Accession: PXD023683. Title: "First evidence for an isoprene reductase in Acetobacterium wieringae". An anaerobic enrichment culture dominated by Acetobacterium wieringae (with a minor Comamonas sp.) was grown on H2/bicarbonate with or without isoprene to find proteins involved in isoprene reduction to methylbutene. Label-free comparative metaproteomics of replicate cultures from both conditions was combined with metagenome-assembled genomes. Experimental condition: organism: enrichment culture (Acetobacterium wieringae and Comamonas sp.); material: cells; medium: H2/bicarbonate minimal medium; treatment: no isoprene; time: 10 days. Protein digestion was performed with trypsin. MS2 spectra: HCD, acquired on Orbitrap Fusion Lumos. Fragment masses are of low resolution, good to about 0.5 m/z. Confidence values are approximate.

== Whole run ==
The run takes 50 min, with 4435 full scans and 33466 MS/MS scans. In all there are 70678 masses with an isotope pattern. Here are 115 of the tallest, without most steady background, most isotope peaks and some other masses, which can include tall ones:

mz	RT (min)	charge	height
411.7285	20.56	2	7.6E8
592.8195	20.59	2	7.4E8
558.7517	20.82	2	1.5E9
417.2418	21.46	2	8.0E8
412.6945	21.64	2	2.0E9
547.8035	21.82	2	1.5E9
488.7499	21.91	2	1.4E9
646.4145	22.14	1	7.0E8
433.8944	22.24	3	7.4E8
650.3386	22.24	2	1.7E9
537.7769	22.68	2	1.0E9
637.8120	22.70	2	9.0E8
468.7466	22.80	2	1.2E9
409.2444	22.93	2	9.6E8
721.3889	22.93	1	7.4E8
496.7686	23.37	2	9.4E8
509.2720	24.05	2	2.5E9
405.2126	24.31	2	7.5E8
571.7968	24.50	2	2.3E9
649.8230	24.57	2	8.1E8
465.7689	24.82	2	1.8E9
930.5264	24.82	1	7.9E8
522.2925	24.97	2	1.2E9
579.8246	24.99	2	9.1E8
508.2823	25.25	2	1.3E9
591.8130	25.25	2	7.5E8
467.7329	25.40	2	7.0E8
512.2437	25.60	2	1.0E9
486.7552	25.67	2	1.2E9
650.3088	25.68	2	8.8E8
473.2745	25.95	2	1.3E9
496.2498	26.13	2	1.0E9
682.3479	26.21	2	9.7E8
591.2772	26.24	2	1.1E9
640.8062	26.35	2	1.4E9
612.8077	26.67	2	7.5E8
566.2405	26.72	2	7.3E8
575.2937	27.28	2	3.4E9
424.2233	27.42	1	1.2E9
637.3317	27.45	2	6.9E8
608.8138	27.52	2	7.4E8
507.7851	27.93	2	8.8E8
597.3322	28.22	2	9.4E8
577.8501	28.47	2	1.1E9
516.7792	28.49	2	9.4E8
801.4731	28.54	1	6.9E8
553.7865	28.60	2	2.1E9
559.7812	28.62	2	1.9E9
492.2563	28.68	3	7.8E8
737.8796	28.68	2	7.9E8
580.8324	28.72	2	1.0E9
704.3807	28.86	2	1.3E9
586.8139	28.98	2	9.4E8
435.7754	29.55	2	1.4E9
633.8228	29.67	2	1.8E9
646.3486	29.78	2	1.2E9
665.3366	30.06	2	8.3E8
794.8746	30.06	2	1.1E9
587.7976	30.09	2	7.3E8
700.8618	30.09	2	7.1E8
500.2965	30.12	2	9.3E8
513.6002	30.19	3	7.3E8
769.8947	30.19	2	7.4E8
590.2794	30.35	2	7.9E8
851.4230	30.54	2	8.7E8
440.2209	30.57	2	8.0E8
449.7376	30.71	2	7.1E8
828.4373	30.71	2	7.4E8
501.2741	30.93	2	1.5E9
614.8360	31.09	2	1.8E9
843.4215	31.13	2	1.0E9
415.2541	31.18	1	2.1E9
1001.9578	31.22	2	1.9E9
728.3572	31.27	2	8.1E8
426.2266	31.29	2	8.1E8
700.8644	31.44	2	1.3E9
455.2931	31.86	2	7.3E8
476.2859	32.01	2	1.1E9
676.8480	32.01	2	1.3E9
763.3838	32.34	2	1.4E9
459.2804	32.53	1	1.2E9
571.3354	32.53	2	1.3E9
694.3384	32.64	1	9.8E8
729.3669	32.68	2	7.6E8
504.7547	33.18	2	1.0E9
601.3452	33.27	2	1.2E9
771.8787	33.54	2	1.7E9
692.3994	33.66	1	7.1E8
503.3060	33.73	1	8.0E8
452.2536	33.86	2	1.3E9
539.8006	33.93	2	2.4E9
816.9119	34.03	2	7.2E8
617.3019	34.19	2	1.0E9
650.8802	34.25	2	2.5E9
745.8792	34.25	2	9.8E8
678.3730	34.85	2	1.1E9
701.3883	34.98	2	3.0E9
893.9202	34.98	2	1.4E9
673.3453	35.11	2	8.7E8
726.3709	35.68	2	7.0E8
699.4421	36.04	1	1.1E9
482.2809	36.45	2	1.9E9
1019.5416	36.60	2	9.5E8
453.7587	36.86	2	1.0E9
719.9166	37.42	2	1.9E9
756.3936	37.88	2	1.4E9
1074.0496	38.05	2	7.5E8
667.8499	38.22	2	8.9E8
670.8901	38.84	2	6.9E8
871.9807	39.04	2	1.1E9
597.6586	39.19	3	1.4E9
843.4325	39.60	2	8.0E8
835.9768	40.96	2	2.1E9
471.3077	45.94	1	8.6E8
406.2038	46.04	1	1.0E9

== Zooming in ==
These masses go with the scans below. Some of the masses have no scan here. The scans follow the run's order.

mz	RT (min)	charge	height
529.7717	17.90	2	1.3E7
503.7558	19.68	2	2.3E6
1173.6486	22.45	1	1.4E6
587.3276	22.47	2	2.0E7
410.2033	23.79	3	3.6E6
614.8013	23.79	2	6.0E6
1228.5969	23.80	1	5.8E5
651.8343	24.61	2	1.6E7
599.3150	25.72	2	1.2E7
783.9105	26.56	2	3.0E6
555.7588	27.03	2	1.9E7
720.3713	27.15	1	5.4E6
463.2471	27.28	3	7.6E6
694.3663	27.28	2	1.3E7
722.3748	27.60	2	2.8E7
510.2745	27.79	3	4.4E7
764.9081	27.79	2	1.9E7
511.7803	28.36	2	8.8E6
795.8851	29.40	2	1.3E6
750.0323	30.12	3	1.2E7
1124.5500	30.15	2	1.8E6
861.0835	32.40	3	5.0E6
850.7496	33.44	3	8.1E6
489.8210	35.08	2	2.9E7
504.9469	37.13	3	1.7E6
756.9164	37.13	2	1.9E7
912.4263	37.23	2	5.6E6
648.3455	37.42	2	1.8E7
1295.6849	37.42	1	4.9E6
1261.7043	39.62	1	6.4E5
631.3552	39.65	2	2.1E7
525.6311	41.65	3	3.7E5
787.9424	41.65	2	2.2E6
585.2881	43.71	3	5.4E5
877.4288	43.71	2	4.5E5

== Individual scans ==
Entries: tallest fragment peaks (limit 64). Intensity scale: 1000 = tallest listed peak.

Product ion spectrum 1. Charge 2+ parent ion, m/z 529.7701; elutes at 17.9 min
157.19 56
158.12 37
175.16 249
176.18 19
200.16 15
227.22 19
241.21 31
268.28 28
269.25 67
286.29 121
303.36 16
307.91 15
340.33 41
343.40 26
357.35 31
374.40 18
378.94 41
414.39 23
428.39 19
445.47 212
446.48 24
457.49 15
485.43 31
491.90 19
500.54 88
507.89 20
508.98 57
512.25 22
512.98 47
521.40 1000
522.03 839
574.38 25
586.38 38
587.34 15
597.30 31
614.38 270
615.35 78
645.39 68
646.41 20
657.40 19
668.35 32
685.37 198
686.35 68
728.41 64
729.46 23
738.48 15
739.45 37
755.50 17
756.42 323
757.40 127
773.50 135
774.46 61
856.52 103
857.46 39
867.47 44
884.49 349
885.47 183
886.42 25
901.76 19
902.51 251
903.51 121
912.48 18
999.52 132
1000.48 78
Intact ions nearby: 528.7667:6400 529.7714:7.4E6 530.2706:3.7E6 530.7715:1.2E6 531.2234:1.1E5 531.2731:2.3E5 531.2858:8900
Explained peaks: y(1) +R 175.16; y(4) +AAQ 445.47; y(5) +E 574.38; y(6) +A 645.39; y(7) +Q 773.50; y(8) +E 902.51; b(2) +RE 286.29; b(3) +Q 414.39; b(4) +A 485.43; b(5) +E 614.38; b(6) +A 685.37; b(7) +A 756.42; b(8) +Q 884.49; y(1)-H2O 157.19; y(3)-NH3 357.35; b(2)-H2O 268.28; b(2)-NH3 269.25; b(5)-NH3 597.30; b(6)-NH3 668.35; b(7)-NH3 739.45; b(8)-NH3 867.47; a(5) 586.38; a(7) 728.41; a(8) 856.52; y(4) iso1 446.48; b(5) iso1 615.35; y(6) iso1 646.41; b(6) iso1 686.35; b(7) iso1 757.40; y(7) iso1 774.46; y(8) iso1 903.51
Matches:
  REQAEAAQR	high, 99%

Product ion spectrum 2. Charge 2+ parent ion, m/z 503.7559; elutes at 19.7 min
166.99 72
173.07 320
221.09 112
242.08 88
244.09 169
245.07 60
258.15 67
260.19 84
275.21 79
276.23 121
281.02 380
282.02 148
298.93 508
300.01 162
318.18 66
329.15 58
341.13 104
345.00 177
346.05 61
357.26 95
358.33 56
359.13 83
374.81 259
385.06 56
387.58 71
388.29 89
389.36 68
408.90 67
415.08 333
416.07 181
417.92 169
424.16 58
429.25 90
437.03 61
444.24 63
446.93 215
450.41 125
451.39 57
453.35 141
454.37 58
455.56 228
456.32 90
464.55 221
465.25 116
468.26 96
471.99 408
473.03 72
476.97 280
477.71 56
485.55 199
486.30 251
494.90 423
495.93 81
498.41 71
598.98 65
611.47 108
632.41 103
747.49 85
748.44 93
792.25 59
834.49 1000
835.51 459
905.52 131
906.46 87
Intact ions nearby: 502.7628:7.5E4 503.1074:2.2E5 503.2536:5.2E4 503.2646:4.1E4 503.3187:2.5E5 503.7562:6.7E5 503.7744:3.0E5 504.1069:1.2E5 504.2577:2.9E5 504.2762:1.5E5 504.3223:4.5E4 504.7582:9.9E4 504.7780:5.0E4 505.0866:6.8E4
Explained peaks: y(2) +KK 275.21; y(3) +I 388.29; y(5) +DE 632.41; y(6) +D 747.49; y(7) +S 834.49; y(7)^2+ 417.92; y(8) +A 905.52; y(8)^2+ 453.35; b(2) +TA 173.07; b(3) +S 260.19; y(2)-NH3 258.15; b(3)-H2O 242.08; b(4)-H2O 357.26; precursor-H2O^2+ 494.90; y(7) iso1 835.51; y(8) iso1 906.46
Matches:
  TASDDEIKK	high, 99%

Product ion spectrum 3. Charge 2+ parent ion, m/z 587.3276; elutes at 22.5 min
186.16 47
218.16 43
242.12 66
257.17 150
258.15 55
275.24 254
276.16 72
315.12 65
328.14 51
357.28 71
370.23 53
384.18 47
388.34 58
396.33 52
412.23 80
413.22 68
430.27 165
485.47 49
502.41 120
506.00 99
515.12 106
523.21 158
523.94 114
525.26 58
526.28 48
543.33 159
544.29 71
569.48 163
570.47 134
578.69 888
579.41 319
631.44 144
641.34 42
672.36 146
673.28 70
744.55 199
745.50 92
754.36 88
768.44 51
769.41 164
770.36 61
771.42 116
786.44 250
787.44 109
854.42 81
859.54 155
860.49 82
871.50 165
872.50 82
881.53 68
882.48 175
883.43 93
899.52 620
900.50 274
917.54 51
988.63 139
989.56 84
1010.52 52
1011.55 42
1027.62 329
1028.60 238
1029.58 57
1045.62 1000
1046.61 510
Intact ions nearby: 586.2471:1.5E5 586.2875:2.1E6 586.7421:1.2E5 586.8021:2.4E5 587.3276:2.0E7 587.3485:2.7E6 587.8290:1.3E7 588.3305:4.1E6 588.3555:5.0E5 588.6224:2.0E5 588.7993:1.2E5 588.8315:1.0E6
Explained peaks: y(2) +KK 275.24; y(3) +L 388.34; y(4) +N 502.41; y(5) +E 631.44; y(6) +I 744.55; y(7) +D 859.54; y(8) +E 988.63; y(9) +G 1045.62; b(2) +KG 186.16; b(3) +E 315.12; b(4) +D 430.27; b(5) +I 543.33; b(6) +E 672.36; b(7) +N 786.44; b(8) +L 899.52; b(9) +K 1027.62; y(2)-H2O 257.17; y(4)-NH3 485.47; b(4)-H2O 412.23; b(5)-H2O 525.26; b(7)-H2O 768.44; b(7)-NH3 769.41; b(8)-H2O 881.53; b(8)-NH3 882.48; b(9)-NH3 1010.52; a(8) 871.50; precursor-H2O^2+ 578.69; b(5) iso1 544.29; b(6) iso1 673.28; y(6) iso1 745.50; b(7)-NH3 iso1 770.36; b(7) iso1 787.44; y(7) iso1 860.49; b(8)-NH3 iso1 883.43; b(8) iso1 900.50; y(8) iso1 989.56; b(9)-NH3 iso1 1011.55; y(9) iso1 1046.61
Matches:
  KGEDIENLKK	high, 99%

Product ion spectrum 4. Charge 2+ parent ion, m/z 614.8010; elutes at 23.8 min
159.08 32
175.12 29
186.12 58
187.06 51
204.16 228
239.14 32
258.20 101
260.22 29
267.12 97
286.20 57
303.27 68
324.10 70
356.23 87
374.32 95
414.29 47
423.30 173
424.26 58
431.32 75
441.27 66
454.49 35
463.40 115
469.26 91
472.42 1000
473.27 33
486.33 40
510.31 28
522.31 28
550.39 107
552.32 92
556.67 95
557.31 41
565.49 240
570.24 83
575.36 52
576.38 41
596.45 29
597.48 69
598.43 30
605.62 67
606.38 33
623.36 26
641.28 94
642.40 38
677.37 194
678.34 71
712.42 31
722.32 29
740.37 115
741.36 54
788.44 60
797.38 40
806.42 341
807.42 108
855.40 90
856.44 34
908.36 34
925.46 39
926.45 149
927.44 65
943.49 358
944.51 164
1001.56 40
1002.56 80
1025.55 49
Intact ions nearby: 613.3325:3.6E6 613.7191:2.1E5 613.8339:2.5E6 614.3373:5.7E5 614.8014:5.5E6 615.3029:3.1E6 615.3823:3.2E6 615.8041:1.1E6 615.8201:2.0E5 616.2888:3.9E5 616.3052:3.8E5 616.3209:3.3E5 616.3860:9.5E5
Explained peaks: y(2) +GK 204.16; y(3) +V 303.27; y(4) +A 374.32; y(7) +TSD 677.37; y(8) +E 806.42; y(9) +H 943.49; y(9)^2+ 472.42; y(10)^2+ +W 565.49; b(3) +VWH 423.30; b(4) +E 552.32; b(6) +TS 740.37; b(7) +D 855.40; b(8) +A 926.45; b(9) +V 1025.55; y(2)-H2O 186.12; y(4)-H2O 356.23; y(8)-H2O 788.44; y(9)-H2O 925.46; y(9)-H2O^2+ 463.40; b(6)-H2O 722.32; b(8)-H2O 908.36; a(2) 258.20; a(6) 712.42; Imm-W 159.08; b(3) iso1 424.26; y(7) iso1 678.34; b(6) iso1 741.36; y(8) iso1 807.42; b(7) iso1 856.44; b(8) iso1 927.44; y(9) iso1 944.51
Matches:
  VWHETSDAVGK	high, 99%

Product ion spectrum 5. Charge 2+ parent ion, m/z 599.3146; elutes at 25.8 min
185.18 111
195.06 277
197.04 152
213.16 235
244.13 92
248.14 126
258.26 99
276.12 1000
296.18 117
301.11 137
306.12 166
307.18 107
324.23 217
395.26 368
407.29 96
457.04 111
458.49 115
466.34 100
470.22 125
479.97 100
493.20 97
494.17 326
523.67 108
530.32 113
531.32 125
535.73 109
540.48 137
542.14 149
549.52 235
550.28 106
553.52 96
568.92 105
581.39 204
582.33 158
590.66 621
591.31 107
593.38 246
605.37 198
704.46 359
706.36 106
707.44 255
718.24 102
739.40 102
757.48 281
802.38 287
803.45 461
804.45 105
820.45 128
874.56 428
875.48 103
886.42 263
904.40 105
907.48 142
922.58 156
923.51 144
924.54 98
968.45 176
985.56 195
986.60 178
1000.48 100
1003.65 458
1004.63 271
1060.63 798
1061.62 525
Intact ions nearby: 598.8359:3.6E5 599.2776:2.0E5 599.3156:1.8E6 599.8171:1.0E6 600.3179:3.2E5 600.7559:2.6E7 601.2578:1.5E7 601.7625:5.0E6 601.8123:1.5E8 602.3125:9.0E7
Explained peaks: y(2) +TR 276.12; y(5) +LTD 605.37; y(6) +V 704.46; y(7) +V 803.45; y(8) +A 874.56; y(9) +E 1003.65; y(10) +G 1060.63; b(2) +HG 195.06; b(3) +E 324.23; b(4) +A 395.26; b(5) +V 494.17; b(6) +V 593.38; b(7) +L 706.36; b(9) +TD 922.58; y(2)-H2O 258.26; y(9)-H2O 985.56; b(3)-H2O 306.12; a(3) 296.18; a(5) 466.34; precursor-H2O^2+ 590.66; y(7) iso1 804.45; y(8) iso1 875.48; y(9) iso1 1004.63; y(10) iso1 1061.62
Matches:
  HGEAVVLTDTR	high, 99%

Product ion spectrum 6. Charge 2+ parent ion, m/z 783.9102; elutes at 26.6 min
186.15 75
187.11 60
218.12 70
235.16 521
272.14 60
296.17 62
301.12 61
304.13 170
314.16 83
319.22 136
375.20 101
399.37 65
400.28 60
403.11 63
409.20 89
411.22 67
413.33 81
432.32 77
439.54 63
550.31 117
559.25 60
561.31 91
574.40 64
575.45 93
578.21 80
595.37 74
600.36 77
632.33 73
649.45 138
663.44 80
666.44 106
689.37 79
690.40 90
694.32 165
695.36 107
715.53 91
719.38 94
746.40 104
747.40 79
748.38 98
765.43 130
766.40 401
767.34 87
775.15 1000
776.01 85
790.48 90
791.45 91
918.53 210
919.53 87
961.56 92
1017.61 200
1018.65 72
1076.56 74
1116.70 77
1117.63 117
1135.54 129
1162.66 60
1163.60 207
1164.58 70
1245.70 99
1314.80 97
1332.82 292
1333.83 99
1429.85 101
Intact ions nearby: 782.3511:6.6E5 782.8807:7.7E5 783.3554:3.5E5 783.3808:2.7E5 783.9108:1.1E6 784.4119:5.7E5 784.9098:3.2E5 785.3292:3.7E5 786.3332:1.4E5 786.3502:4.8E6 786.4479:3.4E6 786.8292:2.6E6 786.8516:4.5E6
Explained peaks: y(3) +TAK 319.22; y(4) +I 432.32; y(5) +E 561.31; y(6) +Q 689.37; y(7) +G 746.40; y(8)^2+ +A 409.20; y(9) +T 918.53; y(10) +V 1017.61; y(11) +V 1116.70; y(12) +E 1245.70; y(13) +S 1332.82; y(14) +P 1429.85; y(14)^2+ 715.53; b(2) +HP 235.16; b(5) +SEV 550.31; b(6) +V 649.45; b(8)^2+ +TA 411.22; b(11) +GQE 1135.54; y(13)-H2O 1314.80; b(3)-H2O 304.13; b(6)-NH3 632.33; b(11)-H2O 1117.63; precursor-H2O^2+ 775.15; y(9) iso1 919.53; y(10) iso1 1018.65; y(13) iso1 1333.83
Matches:
  HPSEVVTAGQEITAK	high, 99%

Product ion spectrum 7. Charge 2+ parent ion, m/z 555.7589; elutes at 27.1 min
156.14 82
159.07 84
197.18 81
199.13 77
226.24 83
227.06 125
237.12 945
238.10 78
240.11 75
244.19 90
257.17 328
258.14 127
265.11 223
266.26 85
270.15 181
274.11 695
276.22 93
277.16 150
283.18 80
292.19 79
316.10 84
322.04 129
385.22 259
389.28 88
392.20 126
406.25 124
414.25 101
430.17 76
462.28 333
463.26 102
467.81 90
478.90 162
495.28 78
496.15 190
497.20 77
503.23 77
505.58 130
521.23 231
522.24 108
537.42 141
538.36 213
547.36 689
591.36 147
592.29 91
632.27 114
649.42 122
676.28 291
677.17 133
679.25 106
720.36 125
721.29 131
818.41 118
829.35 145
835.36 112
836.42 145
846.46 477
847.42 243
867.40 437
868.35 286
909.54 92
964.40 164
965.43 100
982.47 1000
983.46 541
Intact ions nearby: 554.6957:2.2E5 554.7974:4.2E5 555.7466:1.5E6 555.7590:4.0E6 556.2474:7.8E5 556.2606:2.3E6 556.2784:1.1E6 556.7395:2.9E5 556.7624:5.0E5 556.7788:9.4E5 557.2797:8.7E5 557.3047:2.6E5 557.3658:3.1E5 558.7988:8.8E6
Explained peaks: y(2) +EK 276.22; y(3) +W 462.28; y(4) +E 591.36; y(5) +E 720.36; y(6) +F 867.40; y(7) +D 982.47; b(2) +KD 244.19; b(5) +FEE 649.42; b(6) +W 835.36; b(7) +E 964.40; b(2)-H2O 226.24; b(2)-NH3 227.06; b(4)-NH3 503.23; b(5)-NH3 632.27; b(6)-NH3 818.41; Imm-W 159.07; y(3) iso1 463.26; y(6) iso1 868.35; y(7) iso1 983.46
Matches:
  KDFEEWEK	high, 99%

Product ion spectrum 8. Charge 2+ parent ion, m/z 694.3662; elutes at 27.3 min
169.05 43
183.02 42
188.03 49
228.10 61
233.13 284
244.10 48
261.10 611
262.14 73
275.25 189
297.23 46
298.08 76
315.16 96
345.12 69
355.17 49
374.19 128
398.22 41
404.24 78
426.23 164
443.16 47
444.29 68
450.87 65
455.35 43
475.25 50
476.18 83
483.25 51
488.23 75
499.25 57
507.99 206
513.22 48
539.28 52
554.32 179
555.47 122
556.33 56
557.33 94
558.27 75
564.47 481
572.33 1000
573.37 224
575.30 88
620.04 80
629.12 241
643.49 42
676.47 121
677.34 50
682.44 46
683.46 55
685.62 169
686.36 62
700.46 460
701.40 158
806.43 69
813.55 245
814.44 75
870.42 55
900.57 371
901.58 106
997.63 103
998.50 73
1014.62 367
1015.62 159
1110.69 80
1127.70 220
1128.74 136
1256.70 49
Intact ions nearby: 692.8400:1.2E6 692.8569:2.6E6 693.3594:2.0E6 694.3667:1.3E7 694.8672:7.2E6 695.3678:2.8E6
Explained peaks: y(3) +GAK 275.25; y(4) +E 404.24; y(5) +A 475.25; y(6) +P 572.33; y(7) +K 700.46; y(8) +I 813.55; y(9) +S 900.57; y(9)^2+ 450.87; y(10) +N 1014.62; y(10)^2+ 507.99; y(11) +L 1127.70; y(11)^2+ 564.47; y(12) +E 1256.70; y(12)^2+ 629.12; b(2) +ME 261.10; b(3) +L 374.19; b(4) +N 488.23; b(5) +S 575.30; y(6)-H2O 554.32; y(7)-H2O 682.44; y(7)-NH3 683.46; y(10)-NH3 997.63; y(11)-NH3 1110.69; y(12)-H2O^2+ 620.04; b(2)-NH3 244.10; b(5)-H2O 557.33; a(2) 233.13; precursor-H2O^2+ 685.62; y(6) iso1 573.37; y(7) iso1 701.40; y(8) iso1 814.44; y(9) iso1 901.58; y(10)-NH3 iso1 998.50; y(10) iso1 1015.62; y(11) iso1 1128.74
Matches:
  MELNSIKPAEGAK	high, 99%

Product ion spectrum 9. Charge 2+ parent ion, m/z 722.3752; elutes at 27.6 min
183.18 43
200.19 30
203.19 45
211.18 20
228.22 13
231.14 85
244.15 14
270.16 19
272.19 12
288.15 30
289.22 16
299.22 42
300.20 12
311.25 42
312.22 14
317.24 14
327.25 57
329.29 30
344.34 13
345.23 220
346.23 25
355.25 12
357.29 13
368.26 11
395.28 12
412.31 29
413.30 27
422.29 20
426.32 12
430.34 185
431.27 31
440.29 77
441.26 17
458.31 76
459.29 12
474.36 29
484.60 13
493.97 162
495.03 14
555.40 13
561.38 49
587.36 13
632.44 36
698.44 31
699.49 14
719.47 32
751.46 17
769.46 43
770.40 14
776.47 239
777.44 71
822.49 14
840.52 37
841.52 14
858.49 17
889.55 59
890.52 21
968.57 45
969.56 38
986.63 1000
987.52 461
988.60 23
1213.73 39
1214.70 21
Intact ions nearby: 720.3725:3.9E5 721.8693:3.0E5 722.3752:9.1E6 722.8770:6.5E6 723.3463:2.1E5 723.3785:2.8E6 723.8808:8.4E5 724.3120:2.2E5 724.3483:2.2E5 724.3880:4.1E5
Explained peaks: y(5) 474.36; y(6) +S 561.38; y(7) +A 632.44; y(8) +S 719.47; y(9) +G 776.47; y(10) +I 889.55; y(11) +P 986.63; y(11)^2+ 493.97; y(14) +GGI 1213.73; b(2) +TE 231.14; b(3) +G 288.15; b(4) +G 345.23; b(5) +I 458.31; y(2)-H2O 200.19; y(11)-H2O 968.57; b(4)-H2O 327.25; b(5)-H2O 440.29; a(2) 203.19; a(5) 430.34; b(5)-H2O iso1 441.26; b(5) iso1 459.29; y(9) iso1 777.44; y(10) iso1 890.52; y(11) iso1 987.52; y(14) iso1 1214.70
Matches:
  TEGGIPIGSASGQAAK	high, 99%

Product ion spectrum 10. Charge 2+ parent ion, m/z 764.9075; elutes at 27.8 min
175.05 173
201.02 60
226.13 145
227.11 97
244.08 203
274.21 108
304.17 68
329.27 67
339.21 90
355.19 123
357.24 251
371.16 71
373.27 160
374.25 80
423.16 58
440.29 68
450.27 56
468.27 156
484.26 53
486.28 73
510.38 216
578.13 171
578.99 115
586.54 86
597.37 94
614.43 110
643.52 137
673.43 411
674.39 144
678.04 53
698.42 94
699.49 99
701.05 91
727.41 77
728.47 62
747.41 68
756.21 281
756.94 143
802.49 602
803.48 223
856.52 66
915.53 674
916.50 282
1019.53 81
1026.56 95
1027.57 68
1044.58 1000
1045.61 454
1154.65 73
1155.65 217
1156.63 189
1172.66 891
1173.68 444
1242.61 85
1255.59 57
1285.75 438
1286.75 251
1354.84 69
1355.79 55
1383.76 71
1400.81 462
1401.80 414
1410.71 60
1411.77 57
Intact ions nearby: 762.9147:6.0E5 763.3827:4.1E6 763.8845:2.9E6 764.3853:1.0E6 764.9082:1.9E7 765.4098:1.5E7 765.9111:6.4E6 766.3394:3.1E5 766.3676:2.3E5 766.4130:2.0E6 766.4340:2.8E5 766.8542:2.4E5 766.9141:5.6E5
Explained peaks: y(1) +R 175.05; y(2) +V 274.21; y(3) +V 373.27; y(4) +H 510.38; y(5) +Y 673.43; y(6) +E 802.49; y(7) +I 915.53; y(8) +E 1044.58; y(9) +Q 1172.66; y(10) +I 1285.75; y(10)^2+ 643.52; y(11) +D 1400.81; y(11)^2+ 701.05; b(2) +KD 244.08; b(3) +I 357.24; b(5) +QE 614.43; b(6) +I 727.41; b(7) +E 856.52; b(8) +Y 1019.53; b(9) +H 1156.63; b(10) +V 1255.59; b(11) +V 1354.84; b(11)^2+ 678.04; y(8)-H2O 1026.56; y(9)-H2O 1154.65; y(9)-NH3 1155.65; y(11)-NH3 1383.76; b(2)-H2O 226.13; b(3)-H2O 339.21; b(4)-NH3 468.27; b(5)-NH3 597.37; a(3) 329.27; a(6) 699.49; precursor-H2O^2+ 756.21; y(5) iso1 674.39; y(6) iso1 803.48; y(7) iso1 916.50; y(8) iso1 1045.61; y(9) iso1 1173.68; y(10) iso1 1286.75; b(11) iso1 1355.79; y(11) iso1 1401.80
Matches:
  KDIQEIEYHVVR	high, 99%

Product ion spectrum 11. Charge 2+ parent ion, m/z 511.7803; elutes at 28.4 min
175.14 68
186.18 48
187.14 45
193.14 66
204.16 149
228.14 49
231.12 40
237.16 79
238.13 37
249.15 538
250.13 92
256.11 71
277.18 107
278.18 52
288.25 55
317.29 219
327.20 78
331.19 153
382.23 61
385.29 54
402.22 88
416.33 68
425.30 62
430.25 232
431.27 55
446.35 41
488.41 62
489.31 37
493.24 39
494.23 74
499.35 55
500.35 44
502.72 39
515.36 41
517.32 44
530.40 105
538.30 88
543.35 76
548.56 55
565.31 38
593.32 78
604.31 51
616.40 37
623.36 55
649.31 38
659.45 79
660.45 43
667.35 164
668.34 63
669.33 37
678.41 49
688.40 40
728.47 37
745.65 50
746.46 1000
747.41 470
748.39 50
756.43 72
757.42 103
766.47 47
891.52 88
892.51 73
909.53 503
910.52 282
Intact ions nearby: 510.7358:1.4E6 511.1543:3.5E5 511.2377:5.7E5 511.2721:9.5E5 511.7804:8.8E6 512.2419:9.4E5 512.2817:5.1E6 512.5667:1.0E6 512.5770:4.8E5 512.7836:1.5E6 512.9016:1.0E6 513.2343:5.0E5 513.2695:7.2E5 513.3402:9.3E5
Explained peaks: y(2) +GK 204.16; y(3) +L 317.29; y(4) +V 416.33; y(5) +N 530.40; y(6) +E 659.45; y(7) +S 746.46; y(8) +Y 909.53; b(2) +IY 277.18; b(4) +SE 493.24; y(2)-H2O 186.18; y(7)-H2O 728.47; y(8)-H2O 891.52; b(6)-H2O 688.40; a(2) 249.15; a(6) 678.41; y(6) iso1 660.45; y(7) iso1 747.41; y(8) iso1 910.52
Matches:
  IYSENVLGK	high, 99%

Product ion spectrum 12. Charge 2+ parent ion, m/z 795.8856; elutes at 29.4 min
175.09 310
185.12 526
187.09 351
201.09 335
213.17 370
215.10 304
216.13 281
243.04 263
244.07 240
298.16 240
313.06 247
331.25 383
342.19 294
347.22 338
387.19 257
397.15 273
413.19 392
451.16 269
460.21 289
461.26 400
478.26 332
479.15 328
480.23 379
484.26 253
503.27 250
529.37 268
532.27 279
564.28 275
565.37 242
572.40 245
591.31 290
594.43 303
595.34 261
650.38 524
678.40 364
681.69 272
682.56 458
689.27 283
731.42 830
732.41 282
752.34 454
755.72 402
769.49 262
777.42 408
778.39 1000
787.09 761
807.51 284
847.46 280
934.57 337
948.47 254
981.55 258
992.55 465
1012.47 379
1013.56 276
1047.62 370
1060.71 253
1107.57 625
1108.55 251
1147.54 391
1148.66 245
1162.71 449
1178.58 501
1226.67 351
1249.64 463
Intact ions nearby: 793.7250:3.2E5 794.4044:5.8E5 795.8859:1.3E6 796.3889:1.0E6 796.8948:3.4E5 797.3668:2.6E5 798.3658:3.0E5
Explained peaks: y(4) 478.26; y(5) +I 591.31; y(6) +S 678.40; y(7) +E 807.51; y(9) +GQ 992.55; y(10) +D 1107.57; y(11) +A 1178.58; y(12) +A 1249.64; b(2) +VL 213.17; b(3) +E 342.19; b(4) +A 413.19; b(5) +A 484.26; y(3)-H2O 331.25; y(4)-H2O 460.21; a(2) 185.12; precursor-H2O^2+ 787.09; y(10) iso1 1108.55
Matches:
  VLEAADGQESIEMAK	high, 99%

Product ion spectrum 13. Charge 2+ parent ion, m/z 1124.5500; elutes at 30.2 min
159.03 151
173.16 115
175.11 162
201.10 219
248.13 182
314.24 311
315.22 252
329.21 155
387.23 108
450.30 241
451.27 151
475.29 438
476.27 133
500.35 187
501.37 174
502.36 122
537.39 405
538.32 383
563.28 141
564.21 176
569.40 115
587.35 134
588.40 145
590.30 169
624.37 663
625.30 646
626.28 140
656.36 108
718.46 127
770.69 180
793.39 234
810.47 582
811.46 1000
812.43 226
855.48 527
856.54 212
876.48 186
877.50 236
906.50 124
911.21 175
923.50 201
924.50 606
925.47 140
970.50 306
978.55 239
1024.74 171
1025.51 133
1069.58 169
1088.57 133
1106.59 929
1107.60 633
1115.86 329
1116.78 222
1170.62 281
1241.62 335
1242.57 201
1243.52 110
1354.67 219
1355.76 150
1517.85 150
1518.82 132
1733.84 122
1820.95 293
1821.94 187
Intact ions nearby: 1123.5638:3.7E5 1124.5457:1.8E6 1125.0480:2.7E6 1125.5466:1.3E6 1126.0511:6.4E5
Explained peaks: y(1) +R 175.11; y(4) +GKD 475.29; y(5) +D 590.30; y(6) +Q 718.46; y(7) +H 855.48; y(8) +D 970.50; y(9) +V 1069.58; y(10) +T 1170.62; y(11) +A 1241.62; y(12) +L 1354.67; y(13) +Y 1517.85; y(15) +SE 1733.84; y(16) +S 1820.95; y(16)^2+ 911.21; y(19)^2+ +AGV 1024.74; b(2) +TV 201.10; b(4) +AG 329.21; b(9)-H2O 876.48; b(9)-NH3 877.50; a(2) 173.16; precursor-H2O^2+ 1115.86; y(4) iso1 476.27; y(7) iso1 856.54; y(11) iso1 1242.57; y(12) iso1 1355.76; y(13) iso1 1518.82; y(16) iso1 1821.94
Matches:
  TVAGVSSEYLATVDHQDGKDR	high, 99%

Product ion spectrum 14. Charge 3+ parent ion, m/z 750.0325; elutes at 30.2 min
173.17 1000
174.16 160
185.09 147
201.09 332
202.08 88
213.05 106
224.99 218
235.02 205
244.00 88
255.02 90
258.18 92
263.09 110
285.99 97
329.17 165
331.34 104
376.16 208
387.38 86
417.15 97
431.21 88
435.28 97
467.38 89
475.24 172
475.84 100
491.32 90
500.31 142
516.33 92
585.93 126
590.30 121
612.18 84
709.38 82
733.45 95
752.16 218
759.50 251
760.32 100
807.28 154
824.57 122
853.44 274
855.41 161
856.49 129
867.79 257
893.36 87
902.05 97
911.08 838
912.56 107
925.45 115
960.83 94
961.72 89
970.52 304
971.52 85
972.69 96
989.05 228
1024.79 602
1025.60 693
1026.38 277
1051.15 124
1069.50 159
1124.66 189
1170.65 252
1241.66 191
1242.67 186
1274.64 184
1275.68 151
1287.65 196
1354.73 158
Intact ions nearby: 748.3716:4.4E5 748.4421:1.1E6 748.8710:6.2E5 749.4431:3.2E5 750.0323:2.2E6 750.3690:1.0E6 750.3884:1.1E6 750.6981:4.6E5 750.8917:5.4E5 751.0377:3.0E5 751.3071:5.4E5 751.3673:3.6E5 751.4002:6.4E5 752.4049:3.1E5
Same neutral mass as scan 13, in a different charge state and at about the same time. Shared peaks include that scan's y(7), y(8), y(9), y(10), y(11), y(12), y(16)^2+ and y(19)^2+.
Explained peaks: y(4) 475.24; y(5) +D 590.30; y(7) +HQ 855.41; y(8) +D 970.52; y(9) +V 1069.50; y(10) +T 1170.65; y(10)^2+ 585.93; y(11) +A 1241.66; y(12) +L 1354.73; y(13)^2+ +Y 759.50; y(16)^2+ +SSE 911.08; y(18)^2+ +GV 989.05; y(19)^2+ +A 1024.79; b(2) +TV 201.09; b(4) +AG 329.17; y(16)-H2O^2+ 902.05; a(2) 173.17; y(8) iso1 971.52; y(11) iso1 1242.67
Matches:
  TVAGVSSEYLATVDHQDGKDR	high, 99%

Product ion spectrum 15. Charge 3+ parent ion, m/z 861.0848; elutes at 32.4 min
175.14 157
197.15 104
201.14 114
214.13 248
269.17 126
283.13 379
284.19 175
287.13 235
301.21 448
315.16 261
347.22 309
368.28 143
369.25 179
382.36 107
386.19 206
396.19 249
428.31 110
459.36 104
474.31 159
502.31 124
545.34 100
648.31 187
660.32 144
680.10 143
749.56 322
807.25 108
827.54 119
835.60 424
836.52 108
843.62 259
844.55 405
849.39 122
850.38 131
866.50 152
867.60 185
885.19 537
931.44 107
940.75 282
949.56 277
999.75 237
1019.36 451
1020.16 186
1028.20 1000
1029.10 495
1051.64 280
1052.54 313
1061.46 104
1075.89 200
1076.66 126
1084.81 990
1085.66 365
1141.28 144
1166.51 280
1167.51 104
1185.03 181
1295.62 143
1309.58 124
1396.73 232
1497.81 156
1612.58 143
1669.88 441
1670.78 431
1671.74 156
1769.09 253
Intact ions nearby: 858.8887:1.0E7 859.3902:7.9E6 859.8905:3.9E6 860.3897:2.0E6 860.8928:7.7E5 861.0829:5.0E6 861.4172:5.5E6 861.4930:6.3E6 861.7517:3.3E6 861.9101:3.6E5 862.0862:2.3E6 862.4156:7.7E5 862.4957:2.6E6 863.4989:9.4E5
Explained peaks: y(1) +R 175.14; y(3) +AT 347.22; y(6) +SVD 648.31; y(7) +W(diox) 866.50; y(9) +GK 1051.64; y(10) +D 1166.51; y(11) +E 1295.62; y(12) +T 1396.73; y(13) +T 1497.81; y(13)^2+ 749.56; y(14) +D 1612.58; y(14)^2+ 807.25; y(15) +G 1669.88; y(15)^2+ 835.60; y(16) +V 1769.09; y(16)^2+ 885.19; y(18)^2+ +TQ 999.75; y(19)^2+ +G 1028.20; y(20)^2+ +L 1084.81; y(21)^2+ +I 1141.28; y(22)^2+ +S 1185.03; b(2) +VN 214.13; b(3) +S 301.21; b(2)-NH3 197.15; b(3)-H2O 283.13; y(7)-NH3 or b(17)-H2O^2+ 849.39; y(10) iso1 1167.51; y(15) iso1 1670.78
Matches:
  VNSILGTQVGDTTEDGKW(diox)SVDATR	medium, 80%
  another sequence or form	very low, 20%

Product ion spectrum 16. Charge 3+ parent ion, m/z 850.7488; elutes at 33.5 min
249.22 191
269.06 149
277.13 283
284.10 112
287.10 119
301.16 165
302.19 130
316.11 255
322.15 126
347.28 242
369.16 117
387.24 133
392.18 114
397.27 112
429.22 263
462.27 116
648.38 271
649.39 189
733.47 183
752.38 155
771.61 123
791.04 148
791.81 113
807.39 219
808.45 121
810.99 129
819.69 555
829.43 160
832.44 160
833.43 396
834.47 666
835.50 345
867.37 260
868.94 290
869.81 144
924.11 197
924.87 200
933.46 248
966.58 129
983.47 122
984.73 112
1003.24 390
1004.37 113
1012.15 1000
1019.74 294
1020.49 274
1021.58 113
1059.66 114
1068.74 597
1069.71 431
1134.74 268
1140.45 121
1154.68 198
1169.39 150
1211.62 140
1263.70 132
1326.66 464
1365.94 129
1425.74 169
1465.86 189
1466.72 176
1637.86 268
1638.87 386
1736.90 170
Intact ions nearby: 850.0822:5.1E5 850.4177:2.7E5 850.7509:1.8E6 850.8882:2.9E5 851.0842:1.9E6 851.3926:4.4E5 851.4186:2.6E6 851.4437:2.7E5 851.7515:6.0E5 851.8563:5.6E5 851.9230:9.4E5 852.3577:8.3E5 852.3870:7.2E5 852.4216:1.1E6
Explained peaks: y(3) +ATR 347.28; y(4) +D 462.27; y(6) +SV 648.38; y(7) +W 834.47; y(9) +GK 1019.74; y(10) +D 1134.74; y(11) +E 1263.70; y(13) +TT 1465.86; y(13)^2+ 733.47; y(14)^2+ +D 791.04; y(15) +G 1637.86; y(15)^2+ 819.69; y(16) +V 1736.90; y(16)^2+ 868.94; y(18)^2+ +TQ 983.47; y(19)^2+ +G 1012.15; y(20)^2+ +L 1068.74; y(17)-H2O^2+ 924.11; y(19)-H2O^2+ 1003.24; y(20)-H2O^2+ 1059.66; b(4)-H2O 397.27; y(7) iso1 835.50; y(13) iso1 1466.72
Matches:
  VN(deam)SILGTQVGDTTEDGKWSVDATR	fairly high, 85%
  VNSILGTQ(deam)VGDTTEDGKWSVDATR	very low, 10%
The fragments leave the site open.

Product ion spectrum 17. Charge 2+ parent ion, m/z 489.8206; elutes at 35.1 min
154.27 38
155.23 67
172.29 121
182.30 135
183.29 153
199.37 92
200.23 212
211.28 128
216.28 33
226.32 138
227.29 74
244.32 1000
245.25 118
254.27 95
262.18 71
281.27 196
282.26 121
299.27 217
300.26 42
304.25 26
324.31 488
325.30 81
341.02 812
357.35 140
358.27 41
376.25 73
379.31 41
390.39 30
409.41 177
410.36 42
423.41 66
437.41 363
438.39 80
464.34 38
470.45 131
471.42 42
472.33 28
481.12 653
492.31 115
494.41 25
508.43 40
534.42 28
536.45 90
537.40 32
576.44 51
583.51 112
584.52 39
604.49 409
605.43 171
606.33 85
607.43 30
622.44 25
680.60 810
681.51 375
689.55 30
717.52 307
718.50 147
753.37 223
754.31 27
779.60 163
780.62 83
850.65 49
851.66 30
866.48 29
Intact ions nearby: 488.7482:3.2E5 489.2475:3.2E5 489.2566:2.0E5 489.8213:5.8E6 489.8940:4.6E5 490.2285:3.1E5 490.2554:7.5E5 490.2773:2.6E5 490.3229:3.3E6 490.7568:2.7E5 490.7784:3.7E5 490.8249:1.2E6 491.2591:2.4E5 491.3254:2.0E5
Explained peaks: y(2) +PK 244.32; y(3) +I 357.35; y(4) +L 470.45; y(5) +L 583.51; y(6) +P 680.60; y(6)^2+ 341.02; y(7) +V 779.60; y(7)^2+ 390.39; y(8) +A 850.65; b(2) +QA 200.23; b(3) +V 299.27; b(6) +PLL 622.44; y(2)-H2O 226.32; b(2)-H2O 182.30; b(2)-NH3 183.29; b(3)-H2O 281.27; b(4)-NH3 379.31; b(5)-NH3 492.31; b(6)-H2O 604.49; b(7)-H2O 717.52; a(2) 172.29; precursor-H2O^2+ 481.12; y(3) iso1 358.27; y(4) iso1 471.42; y(5) iso1 584.52; y(6) iso1 681.51; b(7)-H2O iso1 718.50; y(7) iso1 780.62; y(8) iso1 851.66
Matches:
  QAVPLLIPK	high, 99%

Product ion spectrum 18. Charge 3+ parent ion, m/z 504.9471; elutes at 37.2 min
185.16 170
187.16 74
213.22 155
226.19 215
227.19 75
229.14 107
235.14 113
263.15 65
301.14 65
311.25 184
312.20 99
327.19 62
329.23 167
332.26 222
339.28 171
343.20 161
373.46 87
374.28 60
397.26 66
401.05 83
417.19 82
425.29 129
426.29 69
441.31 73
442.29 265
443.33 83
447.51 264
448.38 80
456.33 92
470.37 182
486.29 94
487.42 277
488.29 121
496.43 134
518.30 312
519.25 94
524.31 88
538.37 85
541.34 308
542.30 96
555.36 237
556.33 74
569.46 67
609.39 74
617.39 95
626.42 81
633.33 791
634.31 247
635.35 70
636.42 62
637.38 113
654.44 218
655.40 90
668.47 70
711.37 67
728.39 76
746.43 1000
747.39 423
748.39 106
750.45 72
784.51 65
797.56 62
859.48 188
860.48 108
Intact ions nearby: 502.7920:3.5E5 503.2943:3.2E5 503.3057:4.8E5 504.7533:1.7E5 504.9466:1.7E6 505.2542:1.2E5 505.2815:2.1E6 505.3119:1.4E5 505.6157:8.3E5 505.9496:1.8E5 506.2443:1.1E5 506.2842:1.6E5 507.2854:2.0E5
Explained peaks: y(3) +GQK 332.26; y(5) +AD 518.30; y(6) +D 633.33; y(7) +L 746.43; y(8) +I 859.48; b(2) +VL 213.22; b(5) +VND 541.34; b(6) +L 654.44; y(7)-H2O 728.39; b(5)-NH3 524.31; b(6)-NH3 637.38; b(7)-NH3 750.45; a(2) 185.16; a(6) 626.42; y(5) iso1 519.25; b(5) iso1 542.30; y(6) iso1 634.31; b(6) iso1 655.40; y(7) iso1 747.39; y(8) iso1 860.48
Matches:
  VLVNDLILDADGQK	high, 99%

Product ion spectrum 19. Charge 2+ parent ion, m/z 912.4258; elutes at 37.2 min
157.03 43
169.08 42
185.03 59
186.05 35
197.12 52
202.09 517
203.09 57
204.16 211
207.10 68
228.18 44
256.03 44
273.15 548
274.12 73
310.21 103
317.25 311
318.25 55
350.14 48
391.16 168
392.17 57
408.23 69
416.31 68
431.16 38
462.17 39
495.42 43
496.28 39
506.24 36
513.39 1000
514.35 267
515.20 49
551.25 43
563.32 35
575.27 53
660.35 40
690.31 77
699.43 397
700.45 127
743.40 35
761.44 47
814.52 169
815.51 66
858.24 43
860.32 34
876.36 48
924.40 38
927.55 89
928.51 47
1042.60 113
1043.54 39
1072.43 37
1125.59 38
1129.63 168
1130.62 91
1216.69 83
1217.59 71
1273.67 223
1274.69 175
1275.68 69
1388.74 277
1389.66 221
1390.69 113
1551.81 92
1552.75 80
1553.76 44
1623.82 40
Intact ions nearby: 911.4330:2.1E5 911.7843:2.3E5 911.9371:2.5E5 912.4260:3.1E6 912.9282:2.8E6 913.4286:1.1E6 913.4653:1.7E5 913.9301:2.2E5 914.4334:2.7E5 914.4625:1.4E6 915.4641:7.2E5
Explained peaks: y(2) +GK 204.16; y(3) +L 317.25; y(4) +V 416.31; y(5) +P 513.39; y(6) +W 699.43; y(7) +D 814.52; y(8) +L 927.55; y(9) +D 1042.60; y(10) +S 1129.63; y(11) +S 1216.69; y(12) +G 1273.67; y(13) +D 1388.74; y(14) +Y 1551.81; b(2) +SN 202.09; b(3) +A 273.15; b(5) +YD 551.25; b(11) 1125.59; y(5)-H2O 495.42; b(2)-NH3 185.03; b(3)-NH3 256.03; a(4) 408.23; y(5) iso1 514.35; y(6) iso1 700.45; y(7) iso1 815.51; y(8) iso1 928.51; y(9) iso1 1043.54; y(10) iso1 1130.62; y(11) iso1 1217.59; y(12) iso1 1274.69; y(13) iso1 1389.66; y(14) iso1 1552.75
Matches:
  SNAYDGSSDLDWPVLGK	high, 99%

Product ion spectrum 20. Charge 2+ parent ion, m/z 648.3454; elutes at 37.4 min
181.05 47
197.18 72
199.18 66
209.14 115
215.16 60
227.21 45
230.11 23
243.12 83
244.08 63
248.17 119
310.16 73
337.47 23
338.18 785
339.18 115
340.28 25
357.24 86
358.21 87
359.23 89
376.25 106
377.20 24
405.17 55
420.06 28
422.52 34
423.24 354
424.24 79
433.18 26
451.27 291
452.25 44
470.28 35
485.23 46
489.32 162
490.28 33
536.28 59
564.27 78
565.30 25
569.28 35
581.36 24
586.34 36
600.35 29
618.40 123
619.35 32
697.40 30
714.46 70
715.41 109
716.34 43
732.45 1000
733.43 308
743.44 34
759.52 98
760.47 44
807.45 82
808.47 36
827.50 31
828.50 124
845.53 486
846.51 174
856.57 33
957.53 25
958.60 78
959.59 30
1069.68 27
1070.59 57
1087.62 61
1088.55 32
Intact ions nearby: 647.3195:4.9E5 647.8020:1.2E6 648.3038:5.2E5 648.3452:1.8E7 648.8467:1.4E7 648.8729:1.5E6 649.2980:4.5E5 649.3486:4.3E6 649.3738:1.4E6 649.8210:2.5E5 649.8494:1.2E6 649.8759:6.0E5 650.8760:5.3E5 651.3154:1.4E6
Explained peaks: y(2) +TK 248.17; y(3) +Q 376.25; y(4) +L 489.32; y(5) +E 618.40; y(6) +N 732.45; y(7) +I 845.53; y(8) +L 958.60; y(9) +E 1087.62; b(2) +(pyro)-QP 209.14; b(3) +E 338.18; b(4) +L 451.27; b(5) +I 564.27; b(7) +NE 807.45; y(2)-H2O 230.11; y(3)-H2O 358.21; y(3)-NH3 359.23; y(5)-H2O 600.35; y(6)-H2O 714.46; y(6)-NH3 715.41; y(7)-H2O 827.50; y(7)-NH3 828.50; y(9)-H2O 1069.68; y(9)-NH3 1070.59; b(4)-H2O 433.18; a(2) 181.05; a(3) 310.16; y(7)^2+ or a(4) 423.24; y(3) iso1 377.20; b(4) iso1 452.25; y(4) iso1 490.28; b(5) iso1 565.30; y(5) iso1 619.35; y(6)-NH3 iso1 716.34; y(6) iso1 733.43; b(7) iso1 808.47; y(7) iso1 846.51; y(8) iso1 959.59; y(9) iso1 1088.55
Matches:
  (pyro)-QPELINELQTK	high, 99%

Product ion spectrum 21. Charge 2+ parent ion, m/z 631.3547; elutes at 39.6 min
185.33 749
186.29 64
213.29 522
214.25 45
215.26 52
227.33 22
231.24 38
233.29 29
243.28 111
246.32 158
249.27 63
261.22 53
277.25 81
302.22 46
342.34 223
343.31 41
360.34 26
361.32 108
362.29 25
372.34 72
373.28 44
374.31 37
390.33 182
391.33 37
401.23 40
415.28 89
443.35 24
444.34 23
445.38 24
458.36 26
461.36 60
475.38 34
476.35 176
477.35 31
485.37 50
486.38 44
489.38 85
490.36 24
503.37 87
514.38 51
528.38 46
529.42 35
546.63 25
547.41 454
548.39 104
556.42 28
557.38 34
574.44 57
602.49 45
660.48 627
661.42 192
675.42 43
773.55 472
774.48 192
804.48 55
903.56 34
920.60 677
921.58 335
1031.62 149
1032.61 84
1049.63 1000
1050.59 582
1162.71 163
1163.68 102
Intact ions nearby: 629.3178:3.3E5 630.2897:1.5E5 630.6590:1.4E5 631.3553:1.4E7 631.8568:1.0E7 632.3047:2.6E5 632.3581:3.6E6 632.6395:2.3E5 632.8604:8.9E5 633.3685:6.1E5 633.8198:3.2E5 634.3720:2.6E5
Explained peaks: y(2) +VK 246.32; y(3) +D 361.32; y(4) +D 476.35; y(5) +A 547.41; y(6) +L 660.48; y(7) +L 773.55; y(8) +F 920.60; y(9) +E 1049.63; y(10) +L 1162.71; b(2) +VL 213.29; b(3) +E 342.34; b(4) +F 489.38; b(5) +L 602.49; y(4)-H2O 458.36; y(8)-NH3 903.56; y(9)-H2O 1031.62; a(2) 185.33; a(4) 461.36; a(5) 574.44; y(3) iso1 362.29; y(4) iso1 477.35; b(4) iso1 490.36; y(5) iso1 548.39; y(6) iso1 661.42; y(7) iso1 774.48; y(8) iso1 921.58; y(9) iso1 1050.59; y(10) iso1 1163.68
Matches:
  VLEFLLADDVK	high, 99%

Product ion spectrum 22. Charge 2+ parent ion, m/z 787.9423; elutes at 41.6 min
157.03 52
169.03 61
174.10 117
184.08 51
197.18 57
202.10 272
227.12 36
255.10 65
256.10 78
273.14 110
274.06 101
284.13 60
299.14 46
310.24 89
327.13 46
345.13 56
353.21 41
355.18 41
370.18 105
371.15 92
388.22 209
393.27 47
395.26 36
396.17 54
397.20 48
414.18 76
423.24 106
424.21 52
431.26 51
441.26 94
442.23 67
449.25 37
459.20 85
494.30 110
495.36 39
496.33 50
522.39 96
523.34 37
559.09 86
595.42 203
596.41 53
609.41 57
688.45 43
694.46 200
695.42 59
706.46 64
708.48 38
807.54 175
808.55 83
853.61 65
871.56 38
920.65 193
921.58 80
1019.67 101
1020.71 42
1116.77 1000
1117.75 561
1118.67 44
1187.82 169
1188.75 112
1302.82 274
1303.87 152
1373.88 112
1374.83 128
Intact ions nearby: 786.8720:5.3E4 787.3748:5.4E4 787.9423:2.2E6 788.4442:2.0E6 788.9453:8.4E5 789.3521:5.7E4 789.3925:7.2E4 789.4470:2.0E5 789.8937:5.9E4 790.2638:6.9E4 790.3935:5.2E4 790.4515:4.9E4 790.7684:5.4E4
Explained peaks: y(3) +FVK 393.27; y(4) +T 494.30; y(5) +T 595.42; y(6) +V 694.46; y(7) +I 807.54; y(8) +L 920.65; y(9) +V 1019.67; y(10) +P 1116.77; y(10)^2+ 559.09; y(11) +A 1187.82; y(12) +D 1302.82; y(13) +A 1373.88; b(2) +NS 202.10; b(3) +A 273.14; b(4) +D 388.22; b(5) +A 459.20; y(7)-H2O^2+ 395.26; b(2)-H2O 184.08; b(3)-H2O 255.10; b(3)-NH3 256.10; b(4)-H2O 370.18; b(5)-H2O 441.26; a(2) 174.10; a(5) 431.26; a(9) 853.61; y(4) iso1 495.36; y(5) iso1 596.41; y(6) iso1 695.42; y(7) iso1 808.55; y(8) iso1 921.58; y(9) iso1 1020.71; y(10) iso1 1117.75; y(11) iso1 1188.75; y(12) iso1 1303.87
Matches:
  NSADAPVLIVTTFVK	high, 99%

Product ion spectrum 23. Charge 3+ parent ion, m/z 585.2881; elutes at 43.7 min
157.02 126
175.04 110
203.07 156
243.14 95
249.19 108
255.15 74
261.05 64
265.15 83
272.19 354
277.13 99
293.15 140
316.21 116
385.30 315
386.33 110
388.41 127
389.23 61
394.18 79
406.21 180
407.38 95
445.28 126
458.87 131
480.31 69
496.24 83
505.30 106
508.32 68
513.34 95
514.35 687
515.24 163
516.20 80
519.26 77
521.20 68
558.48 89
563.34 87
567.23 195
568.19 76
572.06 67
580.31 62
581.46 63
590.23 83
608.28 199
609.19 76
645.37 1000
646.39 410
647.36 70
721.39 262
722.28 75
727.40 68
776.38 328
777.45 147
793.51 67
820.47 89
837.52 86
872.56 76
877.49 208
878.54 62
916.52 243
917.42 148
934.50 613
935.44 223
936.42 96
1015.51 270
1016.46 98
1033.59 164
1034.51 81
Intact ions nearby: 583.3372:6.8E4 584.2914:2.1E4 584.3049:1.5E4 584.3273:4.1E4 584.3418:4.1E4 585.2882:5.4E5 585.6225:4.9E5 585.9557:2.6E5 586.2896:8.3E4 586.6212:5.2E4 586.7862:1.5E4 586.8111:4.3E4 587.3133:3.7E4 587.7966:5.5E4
Explained peaks: y(2) +PR 272.19; y(3) +I 385.30; y(4) +E 514.35; y(5) +M 645.37; y(6) +M 776.38; y(8) +GT 934.50; y(9) +V 1033.59; b(2) +SD 203.07; b(3) +I 316.21; b(4) +E 445.28; b(5) +Y 608.28; b(6) +L 721.39; b(7) +V 820.47; y(2)-NH3 255.15; y(8)-H2O 916.52; y(8)-H2O^2+ 458.87; y(9)-H2O 1015.51; y(9)-H2O^2+ 508.32; b(5)-H2O 590.23; a(5) 580.31; y(1) or a(2) 175.04; y(7) or b(8) 877.49; y(3) iso1 386.33; y(4) iso1 515.24; b(5) iso1 609.19; y(5) iso1 646.39; b(6) iso1 722.28; y(6) iso1 777.45; y(8)-H2O iso1 917.42; y(8) iso1 935.44; y(9)-H2O iso1 1016.46; y(9) iso1 1034.51
Matches:
  SDIEYLVGTMMEIPR	high, 99%

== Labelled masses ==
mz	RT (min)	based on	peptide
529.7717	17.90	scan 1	REQAEAAQR
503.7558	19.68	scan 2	TASDDEIKK
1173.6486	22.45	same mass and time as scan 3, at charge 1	KGEDIENLKK
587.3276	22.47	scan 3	KGEDIENLKK
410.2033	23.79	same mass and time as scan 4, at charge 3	VWHETSDAVGK
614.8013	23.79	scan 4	VWHETSDAVGK
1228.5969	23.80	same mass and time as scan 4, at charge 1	VWHETSDAVGK
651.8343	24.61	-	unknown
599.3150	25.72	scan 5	HGEAVVLTDTR
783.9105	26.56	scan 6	HPSEVVTAGQEITAK
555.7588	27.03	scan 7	KDFEEWEK
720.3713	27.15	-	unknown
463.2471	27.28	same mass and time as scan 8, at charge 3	MELNSIKPAEGAK
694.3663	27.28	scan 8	MELNSIKPAEGAK
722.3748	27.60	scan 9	TEGGIPIGSASGQAAK
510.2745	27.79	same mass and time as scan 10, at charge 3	KDIQEIEYHVVR
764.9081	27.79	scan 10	KDIQEIEYHVVR
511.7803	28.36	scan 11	IYSENVLGK
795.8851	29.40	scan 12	VLEAADGQESIEMAK
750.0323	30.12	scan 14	TVAGVSSEYLATVDHQDGKDR
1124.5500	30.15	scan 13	TVAGVSSEYLATVDHQDGKDR
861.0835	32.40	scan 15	VNSILGTQVGDTTEDGKW(diox)SVDATR (uncertain)
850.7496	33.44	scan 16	VN(deam)SILGTQVGDTTEDGKWSVDATR (site uncertain)
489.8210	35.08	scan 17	QAVPLLIPK
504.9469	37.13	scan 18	VLVNDLILDADGQK
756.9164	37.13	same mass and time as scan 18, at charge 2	VLVNDLILDADGQK
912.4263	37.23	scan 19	SNAYDGSSDLDWPVLGK
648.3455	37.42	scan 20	(pyro)-QPELINELQTK
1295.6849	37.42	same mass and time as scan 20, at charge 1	(pyro)-QPELINELQTK
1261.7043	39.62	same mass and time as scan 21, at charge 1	VLEFLLADDVK
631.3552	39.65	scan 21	VLEFLLADDVK
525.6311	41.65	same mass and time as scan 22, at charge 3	NSADAPVLIVTTFVK
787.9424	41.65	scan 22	NSADAPVLIVTTFVK
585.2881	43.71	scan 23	SDIEYLVGTMMEIPR
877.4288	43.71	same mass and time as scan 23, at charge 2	SDIEYLVGTMMEIPR